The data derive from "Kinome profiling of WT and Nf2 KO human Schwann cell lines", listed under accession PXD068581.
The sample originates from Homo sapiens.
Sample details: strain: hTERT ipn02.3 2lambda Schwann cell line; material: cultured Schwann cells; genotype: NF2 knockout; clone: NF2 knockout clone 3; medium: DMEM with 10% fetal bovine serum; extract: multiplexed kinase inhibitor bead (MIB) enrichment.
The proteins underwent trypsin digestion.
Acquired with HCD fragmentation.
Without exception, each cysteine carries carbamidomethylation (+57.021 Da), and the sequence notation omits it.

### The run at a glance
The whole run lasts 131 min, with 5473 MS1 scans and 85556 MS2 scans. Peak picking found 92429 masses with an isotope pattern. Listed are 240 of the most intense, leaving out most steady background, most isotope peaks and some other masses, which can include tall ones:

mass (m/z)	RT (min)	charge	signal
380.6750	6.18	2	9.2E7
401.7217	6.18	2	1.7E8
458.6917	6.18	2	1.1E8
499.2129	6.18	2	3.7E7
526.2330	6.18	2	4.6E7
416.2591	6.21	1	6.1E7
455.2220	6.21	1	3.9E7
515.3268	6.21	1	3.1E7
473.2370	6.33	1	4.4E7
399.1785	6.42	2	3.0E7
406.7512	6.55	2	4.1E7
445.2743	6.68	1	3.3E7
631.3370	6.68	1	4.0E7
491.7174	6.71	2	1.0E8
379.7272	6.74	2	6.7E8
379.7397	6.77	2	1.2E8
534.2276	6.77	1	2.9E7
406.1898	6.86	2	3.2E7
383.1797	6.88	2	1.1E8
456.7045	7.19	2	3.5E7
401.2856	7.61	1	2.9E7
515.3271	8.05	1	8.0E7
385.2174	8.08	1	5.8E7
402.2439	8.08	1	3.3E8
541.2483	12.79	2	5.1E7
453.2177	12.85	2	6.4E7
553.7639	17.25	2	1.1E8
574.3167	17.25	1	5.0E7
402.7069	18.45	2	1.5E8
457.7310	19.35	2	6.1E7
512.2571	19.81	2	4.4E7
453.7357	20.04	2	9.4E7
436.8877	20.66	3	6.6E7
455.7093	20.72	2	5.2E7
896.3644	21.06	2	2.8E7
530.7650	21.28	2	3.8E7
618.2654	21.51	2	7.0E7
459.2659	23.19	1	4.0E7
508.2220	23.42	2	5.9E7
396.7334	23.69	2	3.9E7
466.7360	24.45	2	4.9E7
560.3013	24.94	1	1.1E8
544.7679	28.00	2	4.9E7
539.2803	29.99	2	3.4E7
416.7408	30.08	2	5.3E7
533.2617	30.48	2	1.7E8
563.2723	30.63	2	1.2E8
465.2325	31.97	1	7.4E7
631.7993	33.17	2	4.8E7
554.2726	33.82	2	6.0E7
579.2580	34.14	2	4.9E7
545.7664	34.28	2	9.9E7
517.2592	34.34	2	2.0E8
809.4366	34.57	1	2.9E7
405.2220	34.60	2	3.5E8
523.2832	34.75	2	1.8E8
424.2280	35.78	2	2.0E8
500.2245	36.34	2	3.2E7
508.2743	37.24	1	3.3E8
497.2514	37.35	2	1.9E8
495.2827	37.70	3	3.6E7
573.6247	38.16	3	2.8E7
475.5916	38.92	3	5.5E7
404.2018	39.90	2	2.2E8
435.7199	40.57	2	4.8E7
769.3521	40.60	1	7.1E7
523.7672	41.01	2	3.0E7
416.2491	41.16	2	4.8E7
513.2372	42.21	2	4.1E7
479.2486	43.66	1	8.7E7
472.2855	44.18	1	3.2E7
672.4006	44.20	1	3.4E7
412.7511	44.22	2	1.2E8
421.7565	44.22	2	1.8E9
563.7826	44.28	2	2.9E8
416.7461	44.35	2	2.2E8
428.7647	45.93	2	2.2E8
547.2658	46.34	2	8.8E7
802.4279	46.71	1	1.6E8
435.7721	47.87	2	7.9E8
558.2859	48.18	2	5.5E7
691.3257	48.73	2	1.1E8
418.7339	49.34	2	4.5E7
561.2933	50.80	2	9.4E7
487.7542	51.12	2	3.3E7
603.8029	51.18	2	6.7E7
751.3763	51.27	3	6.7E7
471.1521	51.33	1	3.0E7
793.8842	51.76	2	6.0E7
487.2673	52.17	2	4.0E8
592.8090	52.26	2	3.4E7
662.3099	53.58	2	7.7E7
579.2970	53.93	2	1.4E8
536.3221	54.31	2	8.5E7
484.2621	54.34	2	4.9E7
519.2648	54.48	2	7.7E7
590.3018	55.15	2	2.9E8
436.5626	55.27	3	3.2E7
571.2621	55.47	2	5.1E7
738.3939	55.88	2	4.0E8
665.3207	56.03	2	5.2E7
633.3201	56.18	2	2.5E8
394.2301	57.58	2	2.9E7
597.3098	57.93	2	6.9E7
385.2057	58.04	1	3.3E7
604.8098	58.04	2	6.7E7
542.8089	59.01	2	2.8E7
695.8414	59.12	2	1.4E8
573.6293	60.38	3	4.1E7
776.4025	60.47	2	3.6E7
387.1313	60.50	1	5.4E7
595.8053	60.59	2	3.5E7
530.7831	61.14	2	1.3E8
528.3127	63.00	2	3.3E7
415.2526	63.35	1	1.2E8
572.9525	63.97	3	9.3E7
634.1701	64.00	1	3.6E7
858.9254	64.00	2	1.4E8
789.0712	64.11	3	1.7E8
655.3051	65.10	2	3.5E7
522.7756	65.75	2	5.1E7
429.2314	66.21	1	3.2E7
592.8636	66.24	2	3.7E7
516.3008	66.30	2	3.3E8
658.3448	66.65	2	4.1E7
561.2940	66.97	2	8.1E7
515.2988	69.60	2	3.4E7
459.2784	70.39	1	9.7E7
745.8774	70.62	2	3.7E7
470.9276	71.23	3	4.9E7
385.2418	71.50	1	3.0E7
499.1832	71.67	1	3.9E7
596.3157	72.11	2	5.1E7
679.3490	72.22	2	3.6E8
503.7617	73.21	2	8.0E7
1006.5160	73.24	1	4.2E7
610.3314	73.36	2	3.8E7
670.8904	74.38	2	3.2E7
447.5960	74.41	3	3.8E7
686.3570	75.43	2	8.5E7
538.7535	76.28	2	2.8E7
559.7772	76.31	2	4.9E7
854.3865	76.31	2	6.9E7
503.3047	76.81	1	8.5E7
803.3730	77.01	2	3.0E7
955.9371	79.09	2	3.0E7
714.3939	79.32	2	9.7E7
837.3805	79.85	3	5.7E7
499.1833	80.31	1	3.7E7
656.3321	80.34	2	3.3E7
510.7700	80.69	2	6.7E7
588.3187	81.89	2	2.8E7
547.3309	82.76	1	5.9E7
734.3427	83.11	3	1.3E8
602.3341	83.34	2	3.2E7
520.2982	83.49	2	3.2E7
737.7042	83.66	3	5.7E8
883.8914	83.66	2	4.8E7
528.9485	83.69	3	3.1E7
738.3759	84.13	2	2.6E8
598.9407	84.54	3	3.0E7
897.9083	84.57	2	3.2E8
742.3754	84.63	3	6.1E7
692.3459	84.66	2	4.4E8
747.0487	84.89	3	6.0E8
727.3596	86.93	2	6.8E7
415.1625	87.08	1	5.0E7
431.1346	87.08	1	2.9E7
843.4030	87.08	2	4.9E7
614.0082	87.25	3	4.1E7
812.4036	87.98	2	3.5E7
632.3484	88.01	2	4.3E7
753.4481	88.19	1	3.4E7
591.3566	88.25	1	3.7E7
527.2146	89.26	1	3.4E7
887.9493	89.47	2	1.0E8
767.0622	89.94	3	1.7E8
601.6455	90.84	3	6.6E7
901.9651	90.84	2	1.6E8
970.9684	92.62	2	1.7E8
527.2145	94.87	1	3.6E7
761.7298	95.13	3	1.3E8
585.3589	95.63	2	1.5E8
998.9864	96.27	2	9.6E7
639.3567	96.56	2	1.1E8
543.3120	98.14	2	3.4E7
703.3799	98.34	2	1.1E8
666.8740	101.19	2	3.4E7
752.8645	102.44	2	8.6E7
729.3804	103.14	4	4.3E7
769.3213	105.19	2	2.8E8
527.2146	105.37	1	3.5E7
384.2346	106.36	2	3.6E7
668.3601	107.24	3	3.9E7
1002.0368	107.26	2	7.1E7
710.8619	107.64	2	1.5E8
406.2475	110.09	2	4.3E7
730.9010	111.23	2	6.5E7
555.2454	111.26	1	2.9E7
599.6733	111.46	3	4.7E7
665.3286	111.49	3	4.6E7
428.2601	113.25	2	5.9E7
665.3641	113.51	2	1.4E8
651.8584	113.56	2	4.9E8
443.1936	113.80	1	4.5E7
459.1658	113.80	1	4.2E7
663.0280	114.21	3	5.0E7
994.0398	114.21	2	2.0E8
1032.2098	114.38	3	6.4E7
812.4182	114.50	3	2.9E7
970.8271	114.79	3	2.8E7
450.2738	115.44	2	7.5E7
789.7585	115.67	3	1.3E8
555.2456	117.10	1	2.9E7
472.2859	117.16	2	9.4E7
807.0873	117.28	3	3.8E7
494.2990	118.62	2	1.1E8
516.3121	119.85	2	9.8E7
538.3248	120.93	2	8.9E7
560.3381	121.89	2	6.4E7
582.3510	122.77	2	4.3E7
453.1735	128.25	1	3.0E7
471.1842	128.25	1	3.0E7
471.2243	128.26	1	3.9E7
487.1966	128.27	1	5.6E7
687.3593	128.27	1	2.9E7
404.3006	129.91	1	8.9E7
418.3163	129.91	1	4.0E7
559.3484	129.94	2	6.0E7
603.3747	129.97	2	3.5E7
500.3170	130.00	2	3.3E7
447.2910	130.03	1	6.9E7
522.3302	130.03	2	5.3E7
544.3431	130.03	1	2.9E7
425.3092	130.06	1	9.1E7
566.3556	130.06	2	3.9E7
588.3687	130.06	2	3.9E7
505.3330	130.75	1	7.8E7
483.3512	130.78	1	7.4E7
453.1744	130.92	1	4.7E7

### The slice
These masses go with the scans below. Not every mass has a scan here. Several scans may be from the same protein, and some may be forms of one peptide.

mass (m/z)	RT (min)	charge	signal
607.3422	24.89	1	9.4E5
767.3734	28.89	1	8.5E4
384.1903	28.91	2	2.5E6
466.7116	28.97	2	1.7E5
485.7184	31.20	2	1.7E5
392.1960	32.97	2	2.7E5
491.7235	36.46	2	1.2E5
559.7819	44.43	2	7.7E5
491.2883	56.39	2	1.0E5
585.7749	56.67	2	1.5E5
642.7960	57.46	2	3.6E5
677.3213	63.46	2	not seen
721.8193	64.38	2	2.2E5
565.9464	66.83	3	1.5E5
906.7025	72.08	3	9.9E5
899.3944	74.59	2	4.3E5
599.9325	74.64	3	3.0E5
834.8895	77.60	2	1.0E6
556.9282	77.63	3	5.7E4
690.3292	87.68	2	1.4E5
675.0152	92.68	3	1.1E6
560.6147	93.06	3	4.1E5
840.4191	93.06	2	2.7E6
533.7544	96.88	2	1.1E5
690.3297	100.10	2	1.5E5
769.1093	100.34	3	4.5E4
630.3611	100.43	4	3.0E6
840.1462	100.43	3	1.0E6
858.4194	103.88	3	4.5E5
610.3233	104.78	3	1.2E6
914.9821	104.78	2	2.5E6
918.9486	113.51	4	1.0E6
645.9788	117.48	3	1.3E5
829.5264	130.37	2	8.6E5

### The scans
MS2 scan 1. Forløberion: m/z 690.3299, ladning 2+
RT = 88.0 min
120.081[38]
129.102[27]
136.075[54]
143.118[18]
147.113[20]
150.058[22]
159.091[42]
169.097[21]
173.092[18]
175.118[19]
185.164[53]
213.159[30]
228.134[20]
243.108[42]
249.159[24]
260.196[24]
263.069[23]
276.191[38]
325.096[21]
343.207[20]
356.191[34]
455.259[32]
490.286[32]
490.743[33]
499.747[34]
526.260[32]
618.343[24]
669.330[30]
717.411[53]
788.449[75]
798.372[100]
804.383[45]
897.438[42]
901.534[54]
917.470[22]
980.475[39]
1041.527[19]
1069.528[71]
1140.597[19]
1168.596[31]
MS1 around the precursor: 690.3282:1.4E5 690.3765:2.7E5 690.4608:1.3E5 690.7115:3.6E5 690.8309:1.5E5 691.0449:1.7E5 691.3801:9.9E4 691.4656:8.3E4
Best candidate: VINQILTEM[Oxidation]DGM (prob. 55%)
Matched peaks:
mz,ion
185.164,a(2)
455.259,b(4)
213.159,b(2)
150.058,y(1)
1041.527,b(9)-NH3

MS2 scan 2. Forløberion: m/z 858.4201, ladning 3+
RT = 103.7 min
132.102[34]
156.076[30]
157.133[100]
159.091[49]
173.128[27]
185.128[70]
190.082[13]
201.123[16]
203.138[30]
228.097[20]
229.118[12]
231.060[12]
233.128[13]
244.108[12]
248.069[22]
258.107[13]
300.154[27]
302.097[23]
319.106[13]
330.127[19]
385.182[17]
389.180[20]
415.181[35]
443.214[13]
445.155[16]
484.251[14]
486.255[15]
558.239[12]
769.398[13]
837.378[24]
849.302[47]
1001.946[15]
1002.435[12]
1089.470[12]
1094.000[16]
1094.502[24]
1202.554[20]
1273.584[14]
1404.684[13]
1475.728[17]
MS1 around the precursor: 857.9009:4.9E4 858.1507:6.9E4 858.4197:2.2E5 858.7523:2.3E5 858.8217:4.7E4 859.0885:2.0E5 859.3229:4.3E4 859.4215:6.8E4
Best candidate: LADDVDLEQVANETHGHVGADLAAL (prob. 90%)
Matched peaks:
mz,ion
157.133,a(2)
185.128,b(2)
415.181,b(4)
132.102,y(1)
203.138,y(2)
300.154,b(3)
1094.502,b(21) 2+ 13C
302.097,int ADD
330.127,int DDV
1475.728,y(15)
1094.000,b(21) 2+
445.155,int DDVD
1404.684,y(14)
443.214,int DVDL

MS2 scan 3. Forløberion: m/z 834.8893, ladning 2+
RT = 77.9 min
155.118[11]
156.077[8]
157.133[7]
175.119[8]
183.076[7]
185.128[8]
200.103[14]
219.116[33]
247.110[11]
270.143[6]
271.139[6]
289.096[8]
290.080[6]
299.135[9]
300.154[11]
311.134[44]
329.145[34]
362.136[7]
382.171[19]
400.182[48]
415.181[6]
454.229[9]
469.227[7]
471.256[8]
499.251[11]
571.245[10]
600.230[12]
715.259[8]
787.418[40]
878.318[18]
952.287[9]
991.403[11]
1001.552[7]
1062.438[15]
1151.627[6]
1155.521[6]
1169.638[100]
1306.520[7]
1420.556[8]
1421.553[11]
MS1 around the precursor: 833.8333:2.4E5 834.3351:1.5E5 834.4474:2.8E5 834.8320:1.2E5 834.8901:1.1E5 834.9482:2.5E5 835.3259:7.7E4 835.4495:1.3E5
Against scan 2, the neutral mass is about 904.47 Da lighter. Shared peaks include that scan's b(2), b(3) and b(4). Shifted by that mass: scan 2's y(15) to 571.245 (y(5) here).
Best candidate: LADDVDLEQVANETH (prob. 85%)
Matched peaks:
mz,ion
300.154,b(3)
571.245,y(5)
156.077,y(1)
185.128,b(2)
157.133,a(2)
415.181,b(4)
1155.521,y(10)

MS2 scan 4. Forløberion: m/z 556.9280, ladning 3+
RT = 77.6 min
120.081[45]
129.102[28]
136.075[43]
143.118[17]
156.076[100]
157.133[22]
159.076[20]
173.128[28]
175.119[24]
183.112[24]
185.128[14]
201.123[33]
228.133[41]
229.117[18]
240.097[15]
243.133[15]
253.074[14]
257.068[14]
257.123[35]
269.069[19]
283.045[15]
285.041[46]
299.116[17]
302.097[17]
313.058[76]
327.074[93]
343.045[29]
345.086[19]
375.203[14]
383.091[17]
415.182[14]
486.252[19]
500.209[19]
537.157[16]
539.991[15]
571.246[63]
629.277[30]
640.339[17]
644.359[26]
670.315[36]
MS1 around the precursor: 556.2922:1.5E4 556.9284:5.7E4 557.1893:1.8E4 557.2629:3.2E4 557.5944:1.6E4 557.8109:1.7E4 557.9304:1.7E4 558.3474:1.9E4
The same neutral mass as scan 3, in a different charge state and at about the same time. The peaks in common include scan 3's b(2), b(4), y(1) and y(5).
Best candidate: LADDVDLEQVANETH (prob. 99%)
Matched peaks:
mz,ion
156.076,y(1)
571.246,y(5)
670.315,y(6)
257.123,y(2)
629.277,b(6)
157.133,a(2)
500.209,y(4)
302.097,int ADD
185.128,b(2)
415.182,b(4)

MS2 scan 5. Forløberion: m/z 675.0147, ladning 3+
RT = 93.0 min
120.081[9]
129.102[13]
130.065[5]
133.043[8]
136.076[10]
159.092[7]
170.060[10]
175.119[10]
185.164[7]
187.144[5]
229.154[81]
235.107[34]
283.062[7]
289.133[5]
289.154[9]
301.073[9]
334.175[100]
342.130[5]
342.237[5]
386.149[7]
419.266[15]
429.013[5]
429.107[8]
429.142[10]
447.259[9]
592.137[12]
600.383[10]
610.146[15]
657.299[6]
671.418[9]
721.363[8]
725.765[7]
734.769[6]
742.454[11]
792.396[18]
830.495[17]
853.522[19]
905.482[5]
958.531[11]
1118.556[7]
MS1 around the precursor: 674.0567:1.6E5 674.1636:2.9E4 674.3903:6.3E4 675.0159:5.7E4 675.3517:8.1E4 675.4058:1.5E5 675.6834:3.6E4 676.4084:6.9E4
Best candidate: GHVGADLAALCSEAALQAIR (prob. 90%)
Matched peaks:
mz,ion
792.396,b(9)
742.454,y(7)
958.531,y(9)
175.119,y(1)
600.383,y(5)
671.418,y(6)
133.043,imm C(cam)
721.363,b(8)
1118.556,y(10)
905.482,b(10)

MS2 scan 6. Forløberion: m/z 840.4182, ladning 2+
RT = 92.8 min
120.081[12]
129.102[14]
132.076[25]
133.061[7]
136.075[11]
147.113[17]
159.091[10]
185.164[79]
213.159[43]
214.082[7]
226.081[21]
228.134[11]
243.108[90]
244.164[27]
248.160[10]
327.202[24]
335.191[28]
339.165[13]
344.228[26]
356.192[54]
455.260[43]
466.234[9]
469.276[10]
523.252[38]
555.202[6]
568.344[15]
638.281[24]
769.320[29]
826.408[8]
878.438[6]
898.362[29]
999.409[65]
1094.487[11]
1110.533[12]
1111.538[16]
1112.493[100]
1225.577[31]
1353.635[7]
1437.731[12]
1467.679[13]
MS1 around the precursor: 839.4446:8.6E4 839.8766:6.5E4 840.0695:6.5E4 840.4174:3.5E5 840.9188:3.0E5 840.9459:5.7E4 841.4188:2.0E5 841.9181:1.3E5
Best candidate: VINQILTEMDGMSTK (prob. 99%)
Matched peaks:
mz,ion
1112.493,y(10)
243.108,int NQ
185.164,a(2)
999.409,y(9)
356.192,int INQ
213.159,b(2)
455.260,b(4)
523.252,y(5)
1225.577,y(11)
898.362,y(8)
769.320,y(7)
335.191,y(3)
327.202,b(3)
638.281,y(6)
147.113,y(1)
568.344,b(5)
129.102,y(1)-H2O
1467.679,y(13)
228.134,int IN
1094.487,y(10)-H2O
469.276,int INQI
248.160,y(2)
466.234,y(4)
1353.635,y(12)

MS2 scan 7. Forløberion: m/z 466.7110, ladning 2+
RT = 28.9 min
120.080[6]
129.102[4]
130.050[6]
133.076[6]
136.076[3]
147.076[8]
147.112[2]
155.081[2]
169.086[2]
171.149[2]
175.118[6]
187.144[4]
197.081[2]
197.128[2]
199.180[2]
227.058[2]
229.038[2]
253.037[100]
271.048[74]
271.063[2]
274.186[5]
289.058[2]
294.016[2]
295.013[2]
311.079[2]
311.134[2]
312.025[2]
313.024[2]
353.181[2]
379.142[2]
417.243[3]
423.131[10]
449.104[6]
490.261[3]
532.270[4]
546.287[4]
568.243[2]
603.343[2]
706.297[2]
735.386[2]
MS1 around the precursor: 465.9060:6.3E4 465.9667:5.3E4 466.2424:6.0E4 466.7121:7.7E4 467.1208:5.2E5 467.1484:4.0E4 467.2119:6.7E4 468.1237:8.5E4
Best candidate: KYEM[Oxidation]FAQ (prob. 40%)
Matched peaks:
mz,ion
147.076,y(1)
130.050,y(1)-NH3
120.080,imm F
136.076,imm Y
568.243,b(4)

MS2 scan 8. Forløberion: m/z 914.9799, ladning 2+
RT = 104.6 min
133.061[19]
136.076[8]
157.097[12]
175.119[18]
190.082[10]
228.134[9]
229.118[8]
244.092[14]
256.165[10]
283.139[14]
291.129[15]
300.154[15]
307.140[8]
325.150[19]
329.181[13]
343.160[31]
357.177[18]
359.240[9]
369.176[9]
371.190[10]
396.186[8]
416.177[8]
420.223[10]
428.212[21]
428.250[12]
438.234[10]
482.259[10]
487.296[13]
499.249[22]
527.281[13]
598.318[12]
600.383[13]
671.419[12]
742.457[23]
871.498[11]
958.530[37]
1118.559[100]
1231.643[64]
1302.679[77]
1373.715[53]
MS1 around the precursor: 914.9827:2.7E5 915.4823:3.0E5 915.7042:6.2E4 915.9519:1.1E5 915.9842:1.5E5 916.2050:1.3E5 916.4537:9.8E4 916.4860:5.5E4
Against scan 5, the neutral mass is about 194.08 Da lighter. Recurring here: that scan's y(1), y(5), y(6), y(7), y(9) and y(10). Moved by the same mass: scan 5's b(8) to 527.281 (b(6) here), b(9) to 598.318 (b(7) here).
Best candidate: VGADLAALCSEAALQAIR (prob. 99%)
Matched peaks:
mz,ion
1118.559,y(10)
1302.679,y(12)
1231.643,y(11)
1373.715,y(13)
958.530,y(9)
343.160,b(4)
742.457,y(7)
325.150,b(4)-H2O
357.177,int GADL
175.119,y(1)
300.154,int ADL
244.092,int GAD
487.296,y(4)
527.281,b(6)
600.383,y(5)
671.419,y(6)
598.318,b(7)
157.097,b(2)
871.498,y(8)
371.190,int ADLA
438.234,b(5)-H2O
256.165,int LAA
228.134,b(3)
359.240,y(3)
229.118,int DL

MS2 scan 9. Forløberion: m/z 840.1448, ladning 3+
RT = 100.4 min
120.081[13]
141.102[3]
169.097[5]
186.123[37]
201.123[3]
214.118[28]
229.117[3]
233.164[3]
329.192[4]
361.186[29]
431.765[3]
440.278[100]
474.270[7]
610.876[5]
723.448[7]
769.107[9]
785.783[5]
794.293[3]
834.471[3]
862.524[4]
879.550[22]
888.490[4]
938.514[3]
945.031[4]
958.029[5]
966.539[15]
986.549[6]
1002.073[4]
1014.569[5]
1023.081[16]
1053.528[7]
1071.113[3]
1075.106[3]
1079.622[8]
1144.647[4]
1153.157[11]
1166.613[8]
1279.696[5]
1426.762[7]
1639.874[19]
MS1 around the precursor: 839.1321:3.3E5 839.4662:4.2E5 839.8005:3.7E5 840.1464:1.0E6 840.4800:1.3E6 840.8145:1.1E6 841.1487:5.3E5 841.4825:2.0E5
Best candidate: NVFIIGATNRPDIIDPAILRPGR (prob. 90%)
Matched peaks:
mz,ion
440.278,y(8) 2+
186.123,a(2)
361.186,b(3)
214.118,b(2)
879.550,y(8)
1639.874,b(15)
1023.081,y(19) 2+
966.539,y(18) 2+
120.081,imm F
1153.157,y(21) 2+
769.107,y(21) 3+
1079.622,y(20) 2+
474.270,b(4)
1014.569,y(19)-NH3 2+
958.029,y(18)-NH3 2+
169.097,int PA
610.876,y(11) 2+
1144.647,y(21)-NH3 2+
329.192,y(3)
862.524,y(8)-NH3
1071.113,y(20)-NH3 2+
834.471,precursor-NH3 3+
229.117,int DI
141.102,int PA-CO
201.123,int DI-CO
431.765,y(8)-NH3 2+

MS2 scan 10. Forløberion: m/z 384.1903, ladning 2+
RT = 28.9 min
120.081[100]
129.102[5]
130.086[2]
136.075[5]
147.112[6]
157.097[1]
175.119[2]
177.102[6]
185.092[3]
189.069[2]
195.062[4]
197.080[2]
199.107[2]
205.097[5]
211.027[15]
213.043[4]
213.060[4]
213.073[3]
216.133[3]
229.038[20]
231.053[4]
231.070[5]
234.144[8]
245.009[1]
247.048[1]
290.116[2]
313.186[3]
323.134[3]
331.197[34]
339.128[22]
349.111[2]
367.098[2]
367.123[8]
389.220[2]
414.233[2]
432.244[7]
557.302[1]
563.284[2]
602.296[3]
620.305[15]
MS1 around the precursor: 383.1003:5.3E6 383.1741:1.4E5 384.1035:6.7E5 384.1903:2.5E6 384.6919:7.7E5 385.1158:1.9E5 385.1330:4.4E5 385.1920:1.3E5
Best candidate: FGMTPSK (prob. 99%)
Matched peaks:
mz,ion
120.081,imm F
331.197,y(3)
620.305,y(6)
234.144,y(2)
432.244,y(4)
177.102,a(2)
147.112,y(1)
129.102,y(1)-H2O
205.097,b(2)
185.092,int PS
313.186,y(3)-H2O
602.296,y(6)-H2O
216.133,y(2)-H2O
563.284,y(5)
130.086,y(1)-NH3
189.069,int GM
414.233,y(4)-H2O
199.107,int TP
290.116,int GMT
157.097,int PS-CO

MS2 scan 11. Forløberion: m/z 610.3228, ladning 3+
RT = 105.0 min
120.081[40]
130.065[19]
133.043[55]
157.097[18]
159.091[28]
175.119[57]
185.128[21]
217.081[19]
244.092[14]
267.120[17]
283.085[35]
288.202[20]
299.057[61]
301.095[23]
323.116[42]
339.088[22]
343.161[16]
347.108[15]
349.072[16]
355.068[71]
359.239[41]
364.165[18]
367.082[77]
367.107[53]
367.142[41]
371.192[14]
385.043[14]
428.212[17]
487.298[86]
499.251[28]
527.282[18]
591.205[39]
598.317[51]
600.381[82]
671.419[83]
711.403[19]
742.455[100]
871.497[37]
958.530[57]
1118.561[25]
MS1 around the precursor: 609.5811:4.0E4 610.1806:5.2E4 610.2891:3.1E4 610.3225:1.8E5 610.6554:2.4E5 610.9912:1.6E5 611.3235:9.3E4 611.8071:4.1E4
The same neutral mass as scan 8, in a different charge state and at about the same time. Recurring here: scan 8's y(3), y(4), y(5), y(6), y(7), y(8), y(9) and y(10).
Best candidate: VGADLAALCSEAALQAIR (prob. 99%)
Matched peaks:
mz,ion
742.455,y(7)
487.298,y(4)
671.419,y(6)
600.381,y(5)
958.530,y(9)
175.119,y(1)
133.043,imm C(cam)
598.317,b(7)
359.239,y(3)
871.497,y(8)
1118.561,y(10)
185.128,int LA
288.202,y(2)
217.081,int SE
711.403,b(8)
157.097,b(2)
527.282,b(6)
343.161,b(4)
371.192,int ADLA
244.092,int GAD

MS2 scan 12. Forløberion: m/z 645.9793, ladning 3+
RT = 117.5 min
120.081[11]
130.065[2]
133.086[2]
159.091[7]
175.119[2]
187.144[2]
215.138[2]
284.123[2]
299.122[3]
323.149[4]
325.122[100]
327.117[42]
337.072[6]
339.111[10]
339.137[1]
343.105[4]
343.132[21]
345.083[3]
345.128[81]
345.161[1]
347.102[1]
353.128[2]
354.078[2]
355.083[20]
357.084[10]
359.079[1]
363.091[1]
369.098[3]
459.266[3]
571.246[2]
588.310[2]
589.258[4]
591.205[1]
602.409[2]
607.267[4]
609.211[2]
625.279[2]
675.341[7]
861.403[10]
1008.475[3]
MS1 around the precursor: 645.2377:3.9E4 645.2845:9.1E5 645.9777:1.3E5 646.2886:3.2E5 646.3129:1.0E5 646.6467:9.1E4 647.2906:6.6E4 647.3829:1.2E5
Best candidate: GPELLTMWFGESEANVR (prob. 90%)
Matched peaks:
mz,ion
120.081,imm F
861.403,y(8)
675.341,y(6)
159.091,imm W
1008.475,y(9)
459.266,y(4)
284.123,b(3)
588.310,y(5)
175.119,y(1)

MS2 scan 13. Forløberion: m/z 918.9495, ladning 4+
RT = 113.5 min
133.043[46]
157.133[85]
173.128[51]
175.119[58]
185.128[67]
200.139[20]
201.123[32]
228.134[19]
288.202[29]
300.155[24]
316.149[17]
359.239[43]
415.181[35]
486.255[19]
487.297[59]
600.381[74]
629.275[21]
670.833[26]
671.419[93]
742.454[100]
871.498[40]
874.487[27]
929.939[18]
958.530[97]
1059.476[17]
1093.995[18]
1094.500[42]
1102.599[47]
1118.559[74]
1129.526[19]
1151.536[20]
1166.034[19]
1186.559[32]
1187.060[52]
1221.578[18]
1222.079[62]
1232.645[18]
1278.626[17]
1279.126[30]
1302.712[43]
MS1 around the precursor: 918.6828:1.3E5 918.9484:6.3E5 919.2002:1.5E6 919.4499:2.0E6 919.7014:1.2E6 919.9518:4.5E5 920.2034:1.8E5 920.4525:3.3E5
Relative to scan 2, the neutral mass is about 1099.53 Da heavier. Shared peaks include that scan's b(2), b(3), b(4) and b(21) 2+.
Best candidate: LADDVDLEQVANETHGHVGADLAALCSEAALQAIR (prob. 90%)
Matched peaks:
mz,ion
742.454,y(7)
958.530,y(9)
671.419,y(6)
157.133,a(2)
1118.559,y(10)
600.381,y(5)
185.128,b(2)
487.297,y(4)
175.119,y(1)
133.043,imm C(cam)
359.239,y(3)
1094.500,b(21) 2+ 13C
871.498,y(8)
415.181,b(4)
1279.126,y(25)-H2O 2+
288.202,y(2)
300.155,b(3)
629.275,b(6)
200.139,int QV-CO
228.134,int QV
1093.995,b(21) 2+
1221.578,b(24) 2+

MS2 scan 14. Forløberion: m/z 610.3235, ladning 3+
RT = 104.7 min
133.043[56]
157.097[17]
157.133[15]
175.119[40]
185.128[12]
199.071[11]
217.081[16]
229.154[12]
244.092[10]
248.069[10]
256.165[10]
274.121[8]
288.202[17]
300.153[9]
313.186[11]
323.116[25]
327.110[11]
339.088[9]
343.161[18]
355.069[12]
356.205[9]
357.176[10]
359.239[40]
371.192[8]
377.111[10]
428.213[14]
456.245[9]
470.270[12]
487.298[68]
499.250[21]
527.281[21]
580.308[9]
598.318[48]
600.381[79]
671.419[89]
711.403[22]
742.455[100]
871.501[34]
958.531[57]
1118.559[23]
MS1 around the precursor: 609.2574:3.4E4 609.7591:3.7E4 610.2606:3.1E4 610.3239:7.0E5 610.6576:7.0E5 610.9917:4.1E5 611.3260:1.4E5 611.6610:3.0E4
The same precursor as scan 11 and at about the same time. Shared peaks include scan 11's y(3), y(4), y(5), y(6), y(7), y(8), y(9) and y(10).
Best candidate: VGADLAALCSEAALQAIR (prob. 99%)
Matched peaks:
mz,ion
742.455,y(7)
671.419,y(6)
600.381,y(5)
487.298,y(4)
958.531,y(9)
133.043,imm C(cam)
598.318,b(7)
359.239,y(3)
175.119,y(1)
871.501,y(8)
1118.559,y(10)
711.403,b(8)
527.281,b(6)
343.161,b(4)
157.097,b(2)
288.202,y(2)
217.081,int SE
157.133,int LA-CO
470.270,y(4)-NH3
185.128,int LA
313.186,int ALQ
199.071,int SE-H2O
377.111,int CSE
256.165,int LAA
244.092,int GAD
357.176,int GADL
248.069,int CS
580.308,b(7)-H2O
300.153,int ADL
456.245,b(5)
274.121,int LC
371.192,int ADLA

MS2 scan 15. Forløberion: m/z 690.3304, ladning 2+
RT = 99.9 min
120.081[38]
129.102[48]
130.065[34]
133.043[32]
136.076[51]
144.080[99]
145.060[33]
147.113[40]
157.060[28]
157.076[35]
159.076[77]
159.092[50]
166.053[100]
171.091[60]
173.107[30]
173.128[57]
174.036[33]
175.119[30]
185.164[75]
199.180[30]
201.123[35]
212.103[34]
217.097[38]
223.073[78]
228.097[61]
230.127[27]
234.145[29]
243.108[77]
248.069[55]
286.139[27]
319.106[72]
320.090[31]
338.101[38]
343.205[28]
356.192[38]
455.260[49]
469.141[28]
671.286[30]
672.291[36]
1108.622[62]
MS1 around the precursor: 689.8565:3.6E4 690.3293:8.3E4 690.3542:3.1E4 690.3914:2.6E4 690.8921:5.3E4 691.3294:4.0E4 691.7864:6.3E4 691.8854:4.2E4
Compared with scan 6, the neutral mass is about 300.18 Da lighter. Shared peaks include that scan's b(4). Shifted by that mass: that scan's y(4) to 166.053 (y(1) here), y(5) to 223.073 (y(2) here), y(6) to 338.101 (y(3) here), y(7) to 469.141 (y(4) here).
Best candidate: VINQILTEMDGM[Oxidation] (prob. 90%)
Matched peaks:
mz,ion
166.053,y(1)
223.073,y(2)
159.076,y(2)-CH4SO
185.164,a(2)
455.260,b(4)
338.101,y(3)
356.192,int INQ
320.090,y(3)-H2O
469.141,y(4)

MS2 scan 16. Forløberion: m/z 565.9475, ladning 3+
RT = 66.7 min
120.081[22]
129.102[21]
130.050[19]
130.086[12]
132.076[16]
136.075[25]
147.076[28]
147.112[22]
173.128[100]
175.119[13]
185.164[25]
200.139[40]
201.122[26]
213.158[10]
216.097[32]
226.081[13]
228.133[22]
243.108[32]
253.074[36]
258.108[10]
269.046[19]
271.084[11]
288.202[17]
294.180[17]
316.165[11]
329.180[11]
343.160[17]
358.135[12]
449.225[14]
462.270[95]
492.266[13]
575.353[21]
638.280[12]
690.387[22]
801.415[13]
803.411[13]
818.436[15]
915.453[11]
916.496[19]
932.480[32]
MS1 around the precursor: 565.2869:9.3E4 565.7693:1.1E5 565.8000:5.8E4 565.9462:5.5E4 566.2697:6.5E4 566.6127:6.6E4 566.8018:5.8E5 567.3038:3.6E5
Against scan 6, the neutral mass is about 16.00 Da heavier. The peaks in common include that scan's b(2), y(1) and y(6).
Best candidate: VINQILTEM[Oxidation]DGMSTK (prob. 60%)
Matched peaks:
mz,ion
185.164,a(2)
147.112,y(1)
129.102,y(1)-H2O
638.280,y(6)
130.086,y(1)-NH3
213.158,b(2)

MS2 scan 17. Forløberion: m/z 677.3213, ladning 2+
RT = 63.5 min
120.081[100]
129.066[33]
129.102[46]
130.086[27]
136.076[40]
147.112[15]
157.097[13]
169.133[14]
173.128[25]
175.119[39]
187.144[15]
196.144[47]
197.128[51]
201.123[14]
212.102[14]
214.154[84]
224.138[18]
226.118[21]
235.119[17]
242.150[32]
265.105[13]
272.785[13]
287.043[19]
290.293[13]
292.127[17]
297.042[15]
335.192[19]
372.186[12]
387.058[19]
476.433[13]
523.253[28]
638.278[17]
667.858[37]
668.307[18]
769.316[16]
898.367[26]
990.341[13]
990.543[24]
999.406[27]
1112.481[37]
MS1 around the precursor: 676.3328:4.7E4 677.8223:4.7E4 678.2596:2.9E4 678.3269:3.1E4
Compared with scan 6, the neutral mass is about 326.19 Da lighter. The peaks in common include that scan's y(1), y(3), y(5), y(6), y(7), y(8), y(9) and y(10). Moved by the same mass: scan 6's b(5) to 242.150 (b(2) here).
Best candidate: QILTEMDGMSTK (prob. 99%)
Matched peaks:
mz,ion
214.154,a(2)
129.102,y(1)-H2O
1112.481,y(10)
242.150,b(2)
523.253,y(5)
999.406,y(9)
130.086,y(1)-NH3
898.367,y(8)
335.192,y(3)
224.138,b(2)-H2O
668.307,precursor-H2O 2+
638.278,y(6)
769.316,y(7)
147.112,y(1)

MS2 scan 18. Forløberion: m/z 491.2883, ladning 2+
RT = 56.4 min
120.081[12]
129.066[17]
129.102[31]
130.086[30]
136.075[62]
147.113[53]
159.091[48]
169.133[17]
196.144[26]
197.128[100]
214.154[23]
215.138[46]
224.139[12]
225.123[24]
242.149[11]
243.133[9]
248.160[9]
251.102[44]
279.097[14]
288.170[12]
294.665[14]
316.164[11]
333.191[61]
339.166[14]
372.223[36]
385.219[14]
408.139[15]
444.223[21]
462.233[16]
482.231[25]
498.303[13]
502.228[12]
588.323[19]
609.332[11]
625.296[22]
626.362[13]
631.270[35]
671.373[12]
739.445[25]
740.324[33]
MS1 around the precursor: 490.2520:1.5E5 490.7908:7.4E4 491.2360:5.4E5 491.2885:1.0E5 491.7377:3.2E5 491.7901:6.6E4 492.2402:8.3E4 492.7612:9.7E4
Best candidate: EILQIHTK (prob. 99%)
Matched peaks:
mz,ion
147.113,y(1)
215.138,a(2)
129.102,y(1)-H2O
130.086,y(1)-NH3
739.445,y(6)
225.123,b(2)-H2O
385.219,y(3)
498.303,y(4)
626.362,y(5)
609.332,y(5)-NH3
248.160,y(2)
243.133,b(2)

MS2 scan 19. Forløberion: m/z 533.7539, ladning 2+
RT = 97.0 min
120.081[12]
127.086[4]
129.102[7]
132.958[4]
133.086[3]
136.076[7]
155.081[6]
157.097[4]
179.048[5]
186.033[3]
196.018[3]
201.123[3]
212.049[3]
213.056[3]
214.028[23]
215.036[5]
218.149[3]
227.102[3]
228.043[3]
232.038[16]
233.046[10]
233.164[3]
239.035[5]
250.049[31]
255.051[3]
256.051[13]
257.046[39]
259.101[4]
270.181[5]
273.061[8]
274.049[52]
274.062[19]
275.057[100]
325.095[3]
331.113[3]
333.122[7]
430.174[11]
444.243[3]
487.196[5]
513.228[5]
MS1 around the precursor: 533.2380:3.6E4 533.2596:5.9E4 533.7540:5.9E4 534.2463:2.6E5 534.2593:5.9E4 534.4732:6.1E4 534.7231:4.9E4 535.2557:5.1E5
Best candidate: GVLFYGPPGC (prob. 90%)
Matched peaks:
mz,ion
120.081,imm F
430.174,y(4)
129.102,a(2)
136.076,imm Y
333.122,y(3)
270.181,b(3)
179.048,y(1)
487.196,y(5)
157.097,b(2)

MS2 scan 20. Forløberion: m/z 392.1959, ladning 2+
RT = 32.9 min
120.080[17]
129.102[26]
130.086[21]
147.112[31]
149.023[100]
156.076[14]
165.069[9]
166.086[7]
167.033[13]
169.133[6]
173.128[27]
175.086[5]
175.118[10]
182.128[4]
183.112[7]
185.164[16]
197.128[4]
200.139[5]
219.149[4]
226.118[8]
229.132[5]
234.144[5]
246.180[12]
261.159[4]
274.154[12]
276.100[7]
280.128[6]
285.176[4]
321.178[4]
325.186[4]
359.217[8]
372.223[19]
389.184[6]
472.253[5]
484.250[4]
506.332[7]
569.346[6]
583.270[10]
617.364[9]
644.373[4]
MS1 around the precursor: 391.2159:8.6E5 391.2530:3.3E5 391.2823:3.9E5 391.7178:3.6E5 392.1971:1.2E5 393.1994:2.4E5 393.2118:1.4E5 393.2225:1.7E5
Best candidate: SLDFSSK (prob. 90%)
Matched peaks:
mz,ion
147.112,y(1)
173.128,a(2)
129.102,y(1)-H2O
130.086,y(1)-NH3
120.080,imm F
583.270,y(5)
183.112,b(2)-H2O
234.144,y(2)
321.178,y(3)

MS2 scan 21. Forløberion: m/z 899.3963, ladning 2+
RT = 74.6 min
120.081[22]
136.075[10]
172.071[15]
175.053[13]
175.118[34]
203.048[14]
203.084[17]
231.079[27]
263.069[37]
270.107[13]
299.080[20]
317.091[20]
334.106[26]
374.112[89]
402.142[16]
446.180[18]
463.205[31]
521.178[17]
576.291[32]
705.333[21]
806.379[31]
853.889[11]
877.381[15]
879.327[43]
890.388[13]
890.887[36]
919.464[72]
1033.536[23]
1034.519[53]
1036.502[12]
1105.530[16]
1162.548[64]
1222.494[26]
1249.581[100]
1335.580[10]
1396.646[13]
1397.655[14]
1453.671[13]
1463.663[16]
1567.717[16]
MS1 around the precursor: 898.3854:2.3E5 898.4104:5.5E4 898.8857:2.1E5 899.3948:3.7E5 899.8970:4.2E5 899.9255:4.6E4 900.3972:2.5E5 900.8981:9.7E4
Best candidate: M[Oxidation]T[Dehydrated]NGFSGADLTEICQR (prob. 90%)
Matched peaks:
mz,ion
1249.581,y(11)
919.464,y(7)
1162.548,y(10)
879.327,b(9)
890.887,precursor-NH3 2+
175.118,y(1)
576.291,y(4)
806.379,y(6)
463.205,y(3)
231.079,b(2)
1222.494,b(12)
120.081,imm F
705.333,y(5)
446.180,y(3)-NH3
203.084,a(2)
1567.717,y(14)
1105.530,y(9)
402.142,b(4)
172.071,int NG
1397.655,y(12) 13C
1453.671,y(13)
890.388,precursor-H2O 2+
1396.646,y(12)
1335.580,b(13)

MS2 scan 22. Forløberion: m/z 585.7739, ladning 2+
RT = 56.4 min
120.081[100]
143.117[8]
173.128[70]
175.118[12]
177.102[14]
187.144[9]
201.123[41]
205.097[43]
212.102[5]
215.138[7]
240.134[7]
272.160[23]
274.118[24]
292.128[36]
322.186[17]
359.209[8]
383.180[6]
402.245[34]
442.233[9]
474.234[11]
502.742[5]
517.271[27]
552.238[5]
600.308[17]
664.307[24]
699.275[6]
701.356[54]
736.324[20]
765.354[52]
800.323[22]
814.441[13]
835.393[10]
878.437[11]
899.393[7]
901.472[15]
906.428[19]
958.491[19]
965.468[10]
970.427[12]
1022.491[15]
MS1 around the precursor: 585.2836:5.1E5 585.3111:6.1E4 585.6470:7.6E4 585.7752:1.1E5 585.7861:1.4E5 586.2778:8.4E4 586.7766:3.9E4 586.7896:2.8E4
Best candidate: SLAVTM[Oxidation]DDFR (prob. 99%)
Matched peaks:
mz,ion
120.081,imm F
173.128,a(2)
201.123,b(2)
272.160,b(3)
800.323,y(6)
736.324,y(6)-CH4SO
906.428,y(8)-CH4SO
322.186,y(2)
175.118,y(1)
970.427,y(8)
835.393,y(7)-CH4SO
899.393,y(7)
699.275,y(5)
552.238,y(4)

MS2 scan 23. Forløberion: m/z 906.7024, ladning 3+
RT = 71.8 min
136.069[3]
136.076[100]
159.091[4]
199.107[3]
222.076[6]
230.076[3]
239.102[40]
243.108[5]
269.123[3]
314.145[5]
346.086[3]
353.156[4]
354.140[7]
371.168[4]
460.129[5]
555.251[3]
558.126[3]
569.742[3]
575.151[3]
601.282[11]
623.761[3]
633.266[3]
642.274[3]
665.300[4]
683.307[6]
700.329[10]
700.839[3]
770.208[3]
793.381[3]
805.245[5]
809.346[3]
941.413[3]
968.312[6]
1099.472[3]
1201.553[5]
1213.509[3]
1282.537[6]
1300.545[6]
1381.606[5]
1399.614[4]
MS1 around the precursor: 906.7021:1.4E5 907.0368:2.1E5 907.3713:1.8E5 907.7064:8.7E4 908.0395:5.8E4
Best candidate: QGGAGPSQGSGGGTGGSVYTEDNDDDLYG (prob. 90%)
Matched peaks:
mz,ion
136.076,imm Y
239.102,y(2)
354.140,b(5)-NH3
683.307,b(8)
1282.537,b(17)-H2O
1300.545,b(17)
314.145,b(4)
243.108,b(3)
460.129,int DNDD
1381.606,b(18)-H2O
665.300,b(8)-H2O
353.156,b(5)-H2O
371.168,b(5)
1399.614,b(18)
1099.472,b(14)
809.346,b(10)-H2O
230.076,int DN
555.251,b(7)
346.086,int DDD
1213.509,b(16)

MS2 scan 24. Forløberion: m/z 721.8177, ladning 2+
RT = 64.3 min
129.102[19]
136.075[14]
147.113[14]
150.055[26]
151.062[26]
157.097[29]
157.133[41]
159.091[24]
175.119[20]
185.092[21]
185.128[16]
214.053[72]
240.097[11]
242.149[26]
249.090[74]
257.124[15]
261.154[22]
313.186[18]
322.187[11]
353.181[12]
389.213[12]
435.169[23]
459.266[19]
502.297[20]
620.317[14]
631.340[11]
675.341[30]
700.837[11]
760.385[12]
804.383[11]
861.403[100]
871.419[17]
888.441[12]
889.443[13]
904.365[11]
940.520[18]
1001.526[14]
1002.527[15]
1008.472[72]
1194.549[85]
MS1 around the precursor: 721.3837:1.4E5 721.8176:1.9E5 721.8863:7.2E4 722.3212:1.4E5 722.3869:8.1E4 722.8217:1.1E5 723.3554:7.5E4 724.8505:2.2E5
Relative to scan 12, this peptide measures about 493.30 Da lighter. Shared peaks include that scan's y(1), y(4), y(6), y(8) and y(9).
Best candidate: TM[Oxidation]WFGESEANVR (prob. 99%)
Matched peaks:
mz,ion
861.403,y(8)
1194.549,y(10)
249.090,b(2)
1008.472,y(9)
675.341,y(6)
159.091,imm W
435.169,b(3)
185.092,b(2)-CH4SO
175.119,y(1)
459.266,y(4)
804.383,y(7)

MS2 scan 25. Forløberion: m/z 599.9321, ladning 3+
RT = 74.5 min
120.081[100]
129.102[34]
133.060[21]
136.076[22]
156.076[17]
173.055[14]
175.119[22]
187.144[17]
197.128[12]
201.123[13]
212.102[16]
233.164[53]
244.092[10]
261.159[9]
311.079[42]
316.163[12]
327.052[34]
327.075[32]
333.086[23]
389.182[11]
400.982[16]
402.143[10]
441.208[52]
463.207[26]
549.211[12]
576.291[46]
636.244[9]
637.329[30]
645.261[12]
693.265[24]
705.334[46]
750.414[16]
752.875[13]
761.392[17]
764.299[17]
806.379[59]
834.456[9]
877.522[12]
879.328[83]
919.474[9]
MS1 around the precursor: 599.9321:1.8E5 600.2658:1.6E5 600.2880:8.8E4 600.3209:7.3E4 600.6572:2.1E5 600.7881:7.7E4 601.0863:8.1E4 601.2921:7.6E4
The same neutral mass as scan 21, at another charge and at about the same time. Shared peaks include that scan's b(4), b(9), y(1), y(3), y(4), y(5) and y(6).
Best candidate: M[Oxidation]T[Dehydrated]NGFSGADLTEICQR (prob. 60%) or M[Oxidation]TNGFS[Dehydrated]GADLTEICQR (prob. 20%) or M[Oxidation]TNGFSGAD[Dehydrated]LTEICQR (prob. 10%)
Matched peaks, assuming the first:
mz,ion
120.081,imm F
879.328,b(9)
806.379,y(6)
576.291,y(4)
705.334,y(5)
463.207,y(3)
693.265,b(7)
175.119,y(1)
764.299,b(8)
549.211,b(5)
402.143,b(4)
244.092,int GAD
636.244,b(6)

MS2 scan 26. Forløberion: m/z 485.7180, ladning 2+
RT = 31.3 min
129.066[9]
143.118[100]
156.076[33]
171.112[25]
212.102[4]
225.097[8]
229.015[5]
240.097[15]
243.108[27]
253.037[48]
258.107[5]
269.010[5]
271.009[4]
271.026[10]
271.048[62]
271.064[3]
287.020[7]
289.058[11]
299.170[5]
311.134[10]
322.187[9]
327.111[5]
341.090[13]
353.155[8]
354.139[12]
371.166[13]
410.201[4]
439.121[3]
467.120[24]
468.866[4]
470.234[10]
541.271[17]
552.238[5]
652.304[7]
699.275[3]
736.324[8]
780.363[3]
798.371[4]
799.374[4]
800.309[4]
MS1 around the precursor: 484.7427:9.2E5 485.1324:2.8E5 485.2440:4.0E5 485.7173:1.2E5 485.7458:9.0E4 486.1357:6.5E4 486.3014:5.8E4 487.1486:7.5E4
Relative to scan 22, this peptide measures about 200.11 Da lighter. The peaks in common include that scan's y(2), y(4) and y(5).
Best candidate: AVTM[Oxidation]DDFR (prob. 65%)
Matched peaks:
mz,ion
143.118,a(2)
171.112,b(2)
322.187,y(2)
736.324,y(6)-CH4SO
552.238,y(4)
699.275,y(5)

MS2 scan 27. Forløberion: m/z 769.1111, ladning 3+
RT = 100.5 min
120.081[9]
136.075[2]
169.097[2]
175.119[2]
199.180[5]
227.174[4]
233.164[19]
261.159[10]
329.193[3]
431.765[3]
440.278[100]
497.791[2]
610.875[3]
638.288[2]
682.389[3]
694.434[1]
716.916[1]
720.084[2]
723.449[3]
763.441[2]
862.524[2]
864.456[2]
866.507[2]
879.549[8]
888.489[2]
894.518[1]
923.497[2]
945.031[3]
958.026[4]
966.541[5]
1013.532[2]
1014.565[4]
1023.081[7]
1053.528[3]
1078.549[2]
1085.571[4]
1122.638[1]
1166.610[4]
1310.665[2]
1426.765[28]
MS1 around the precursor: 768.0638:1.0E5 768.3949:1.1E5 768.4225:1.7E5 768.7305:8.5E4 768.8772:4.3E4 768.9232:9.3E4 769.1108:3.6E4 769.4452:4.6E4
Compared with scan 9, this peptide measures about 213.10 Da lighter. Recurring here: that scan's y(3), y(8), y(8) 2+, y(11) 2+, y(18) 2+ and y(19) 2+. Moved by the same mass: that scan's b(15) to 1426.765 (b(13) here).
Best candidate: FIIGATNRPDIIDPAILRPGR (prob. 90%)
Matched peaks:
mz,ion
440.278,y(8) 2+
1426.765,b(13)
233.164,a(2)
261.159,b(2)
120.081,imm F
879.549,y(8)
1023.081,y(19) 2+
966.541,y(18) 2+
199.180,int II-CO
1014.565,y(19)-NH3 2+
958.026,y(18)-NH3 2+
1085.571,b(10)
227.174,int II
610.875,y(11) 2+
682.389,y(19) 3+
329.193,y(3)
431.765,y(8)-NH3 2+
862.524,y(8)-NH3
175.119,y(1)
720.084,y(20) 3+
169.097,int PA
497.791,y(9) 2+
694.434,y(6)-NH3
716.916,y(13) 2+

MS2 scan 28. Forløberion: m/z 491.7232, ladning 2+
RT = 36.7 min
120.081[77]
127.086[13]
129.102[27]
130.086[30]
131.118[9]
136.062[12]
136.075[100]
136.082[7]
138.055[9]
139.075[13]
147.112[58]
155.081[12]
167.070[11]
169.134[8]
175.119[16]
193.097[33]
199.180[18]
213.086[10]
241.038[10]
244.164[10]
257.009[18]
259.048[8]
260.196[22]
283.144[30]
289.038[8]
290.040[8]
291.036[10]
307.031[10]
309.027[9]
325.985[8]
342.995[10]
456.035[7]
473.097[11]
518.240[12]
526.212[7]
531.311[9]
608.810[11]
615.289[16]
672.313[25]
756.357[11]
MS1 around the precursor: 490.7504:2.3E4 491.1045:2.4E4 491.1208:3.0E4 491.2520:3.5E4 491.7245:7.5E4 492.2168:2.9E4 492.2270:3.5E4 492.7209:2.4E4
Best candidate: FYGPPGCGK (prob. 99%)
Matched peaks:
mz,ion
136.075,imm Y
120.081,imm F
147.112,y(1)
130.086,y(1)-NH3
283.144,a(2)
129.102,y(1)-H2O
672.313,y(7)
615.289,y(6)
127.086,int GP-CO
155.081,int GP
518.240,y(5)

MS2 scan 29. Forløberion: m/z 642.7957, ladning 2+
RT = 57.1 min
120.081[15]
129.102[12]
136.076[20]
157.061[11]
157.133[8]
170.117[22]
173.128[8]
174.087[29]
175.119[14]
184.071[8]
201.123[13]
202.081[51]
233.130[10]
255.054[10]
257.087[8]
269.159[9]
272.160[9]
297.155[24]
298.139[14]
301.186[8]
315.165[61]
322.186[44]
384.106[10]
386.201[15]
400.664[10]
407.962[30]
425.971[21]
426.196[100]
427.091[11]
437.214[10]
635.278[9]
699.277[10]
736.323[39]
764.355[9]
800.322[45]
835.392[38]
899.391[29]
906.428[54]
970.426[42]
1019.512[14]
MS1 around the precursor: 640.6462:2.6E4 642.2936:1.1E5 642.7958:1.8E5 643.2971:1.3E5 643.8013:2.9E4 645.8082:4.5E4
Compared with scan 22, the neutral mass is about 114.04 Da heavier. Recurring here: that scan's y(1), y(2), y(5), y(6), y(7) and y(8). Shifted by that mass: that scan's b(2) to 315.165 (b(3) here), b(3) to 386.201 (b(4) here).
Best candidate: NSLAVTM[Oxidation]DDFR (prob. 99%)
Matched peaks:
mz,ion
315.165,b(3)
906.428,y(8)-CH4SO
202.081,b(2)
800.322,y(6)
322.186,y(2)
970.426,y(8)
736.323,y(6)-CH4SO
835.392,y(7)-CH4SO
899.391,y(7)
174.087,a(2)
297.155,b(3)-H2O
386.201,b(4)
120.081,imm F
298.139,b(3)-NH3
175.119,y(1)
1019.512,y(9)-CH4SO
201.123,int SL
437.214,y(3)
400.664,y(6) 2+
699.277,y(5)
272.160,int SLA
635.278,y(5)-CH4SO
173.128,int SL-CO
184.071,b(2)-H2O

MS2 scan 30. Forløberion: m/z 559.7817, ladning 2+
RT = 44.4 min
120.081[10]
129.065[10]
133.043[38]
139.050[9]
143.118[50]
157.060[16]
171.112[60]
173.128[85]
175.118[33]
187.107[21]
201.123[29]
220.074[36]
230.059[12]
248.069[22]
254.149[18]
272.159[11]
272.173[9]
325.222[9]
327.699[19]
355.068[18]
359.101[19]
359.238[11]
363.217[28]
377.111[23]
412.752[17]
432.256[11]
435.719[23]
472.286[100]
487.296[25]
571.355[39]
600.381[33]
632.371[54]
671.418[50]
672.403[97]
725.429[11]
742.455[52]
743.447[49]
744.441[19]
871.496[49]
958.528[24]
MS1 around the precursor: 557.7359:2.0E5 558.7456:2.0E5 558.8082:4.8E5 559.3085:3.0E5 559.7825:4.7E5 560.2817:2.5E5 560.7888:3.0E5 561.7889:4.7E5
Relative to scan 8, this peptide measures about 710.40 Da lighter. Shared peaks include that scan's y(1), y(3), y(4), y(5), y(6), y(7), y(8) and y(9).
Best candidate: CSEAALQAIR (prob. 99%)
Matched peaks:
mz,ion
742.455,y(7)
671.418,y(6)
871.496,y(8)
133.043,a(1)
220.074,a(2)
175.118,y(1)
600.381,y(5)
363.217,y(7)-NH3 2+
487.296,y(4)
958.528,y(9)
377.111,b(3)
248.069,b(2)
359.101,b(3)-H2O
327.699,y(6)-NH3 2+
230.059,b(2)-H2O
725.429,y(7)-NH3
359.238,y(3)

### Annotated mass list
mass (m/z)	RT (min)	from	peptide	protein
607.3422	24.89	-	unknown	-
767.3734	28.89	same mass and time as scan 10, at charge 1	FGMTPSK	VCP
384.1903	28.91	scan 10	FGMTPSK	VCP
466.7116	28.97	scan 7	KYEM[Oxidation]FAQ (only a guess)	VCP, if the peptide is right
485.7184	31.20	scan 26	AVTM[Oxidation]DDFR (uncertain)	VCP, if the peptide is right
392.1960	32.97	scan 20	SLDFSSK	APOB
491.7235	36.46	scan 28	FYGPPGCGK	VCP
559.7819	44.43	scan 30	CSEAALQAIR	VCP
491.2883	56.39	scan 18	EILQIHTK	VCP
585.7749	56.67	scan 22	SLAVTM[Oxidation]DDFR	VCP
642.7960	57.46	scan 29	NSLAVTM[Oxidation]DDFR	VCP
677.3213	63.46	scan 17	QILTEMDGMSTK	VCP
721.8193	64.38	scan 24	TM[Oxidation]WFGESEANVR	VCP
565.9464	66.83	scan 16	VINQILTEM[Oxidation]DGMSTK (uncertain)	VCP, if the peptide is right
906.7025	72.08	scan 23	QGGAGPSQGSGGGTGGSVYTEDNDDDLYG	VCP
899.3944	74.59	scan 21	M[Oxidation]T[Dehydrated]NGFSGADLTEICQR	VCP
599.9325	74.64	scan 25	M[Oxidation]T[Dehydrated]NGFSGADLTEICQR (site uncertain)	VCP
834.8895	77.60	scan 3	LADDVDLEQVANETH	VCP
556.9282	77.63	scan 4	LADDVDLEQVANETH	VCP
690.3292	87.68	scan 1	VINQILTEM[Oxidation]DGM (uncertain)	VCP, if the peptide is right
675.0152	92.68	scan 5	GHVGADLAALCSEAALQAIR	VCP
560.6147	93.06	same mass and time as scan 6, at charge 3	VINQILTEMDGMSTK	VCP
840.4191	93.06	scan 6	VINQILTEMDGMSTK	VCP
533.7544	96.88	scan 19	GVLFYGPPGC	VCP
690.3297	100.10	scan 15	VINQILTEMDGM[Oxidation]	VCP
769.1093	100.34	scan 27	FIIGATNRPDIIDPAILRPGR	VCP
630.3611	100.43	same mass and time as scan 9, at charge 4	NVFIIGATNRPDIIDPAILRPGR	VCP
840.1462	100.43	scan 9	NVFIIGATNRPDIIDPAILRPGR	VCP
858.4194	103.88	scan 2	LADDVDLEQVANETHGHVGADLAAL	VCP
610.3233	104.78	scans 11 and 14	VGADLAALCSEAALQAIR	VCP
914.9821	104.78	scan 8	VGADLAALCSEAALQAIR	VCP
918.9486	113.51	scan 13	LADDVDLEQVANETHGHVGADLAALCSEAALQAIR	VCP
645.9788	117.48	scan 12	GPELLTMWFGESEANVR	VCP
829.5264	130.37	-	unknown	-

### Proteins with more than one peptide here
- Scans 2, 3, 4, 5, 6, 8, 9, 10, 11, 12, 13, 14, 15, 17, 18, 19, 21, 22, 23, 24, 25, 27, 28, 29 and 30: 21 peptides of Transitional endoplasmic reticulum ATPase (VCP, P55072). These scans cover residues 379-386, 390-424, 443-453, 506-524, 544-560, 600-614, 616-638, 678-693 and 778-806 of its 806 residues. Scans 1, 7, 16 and 26 may belong here too.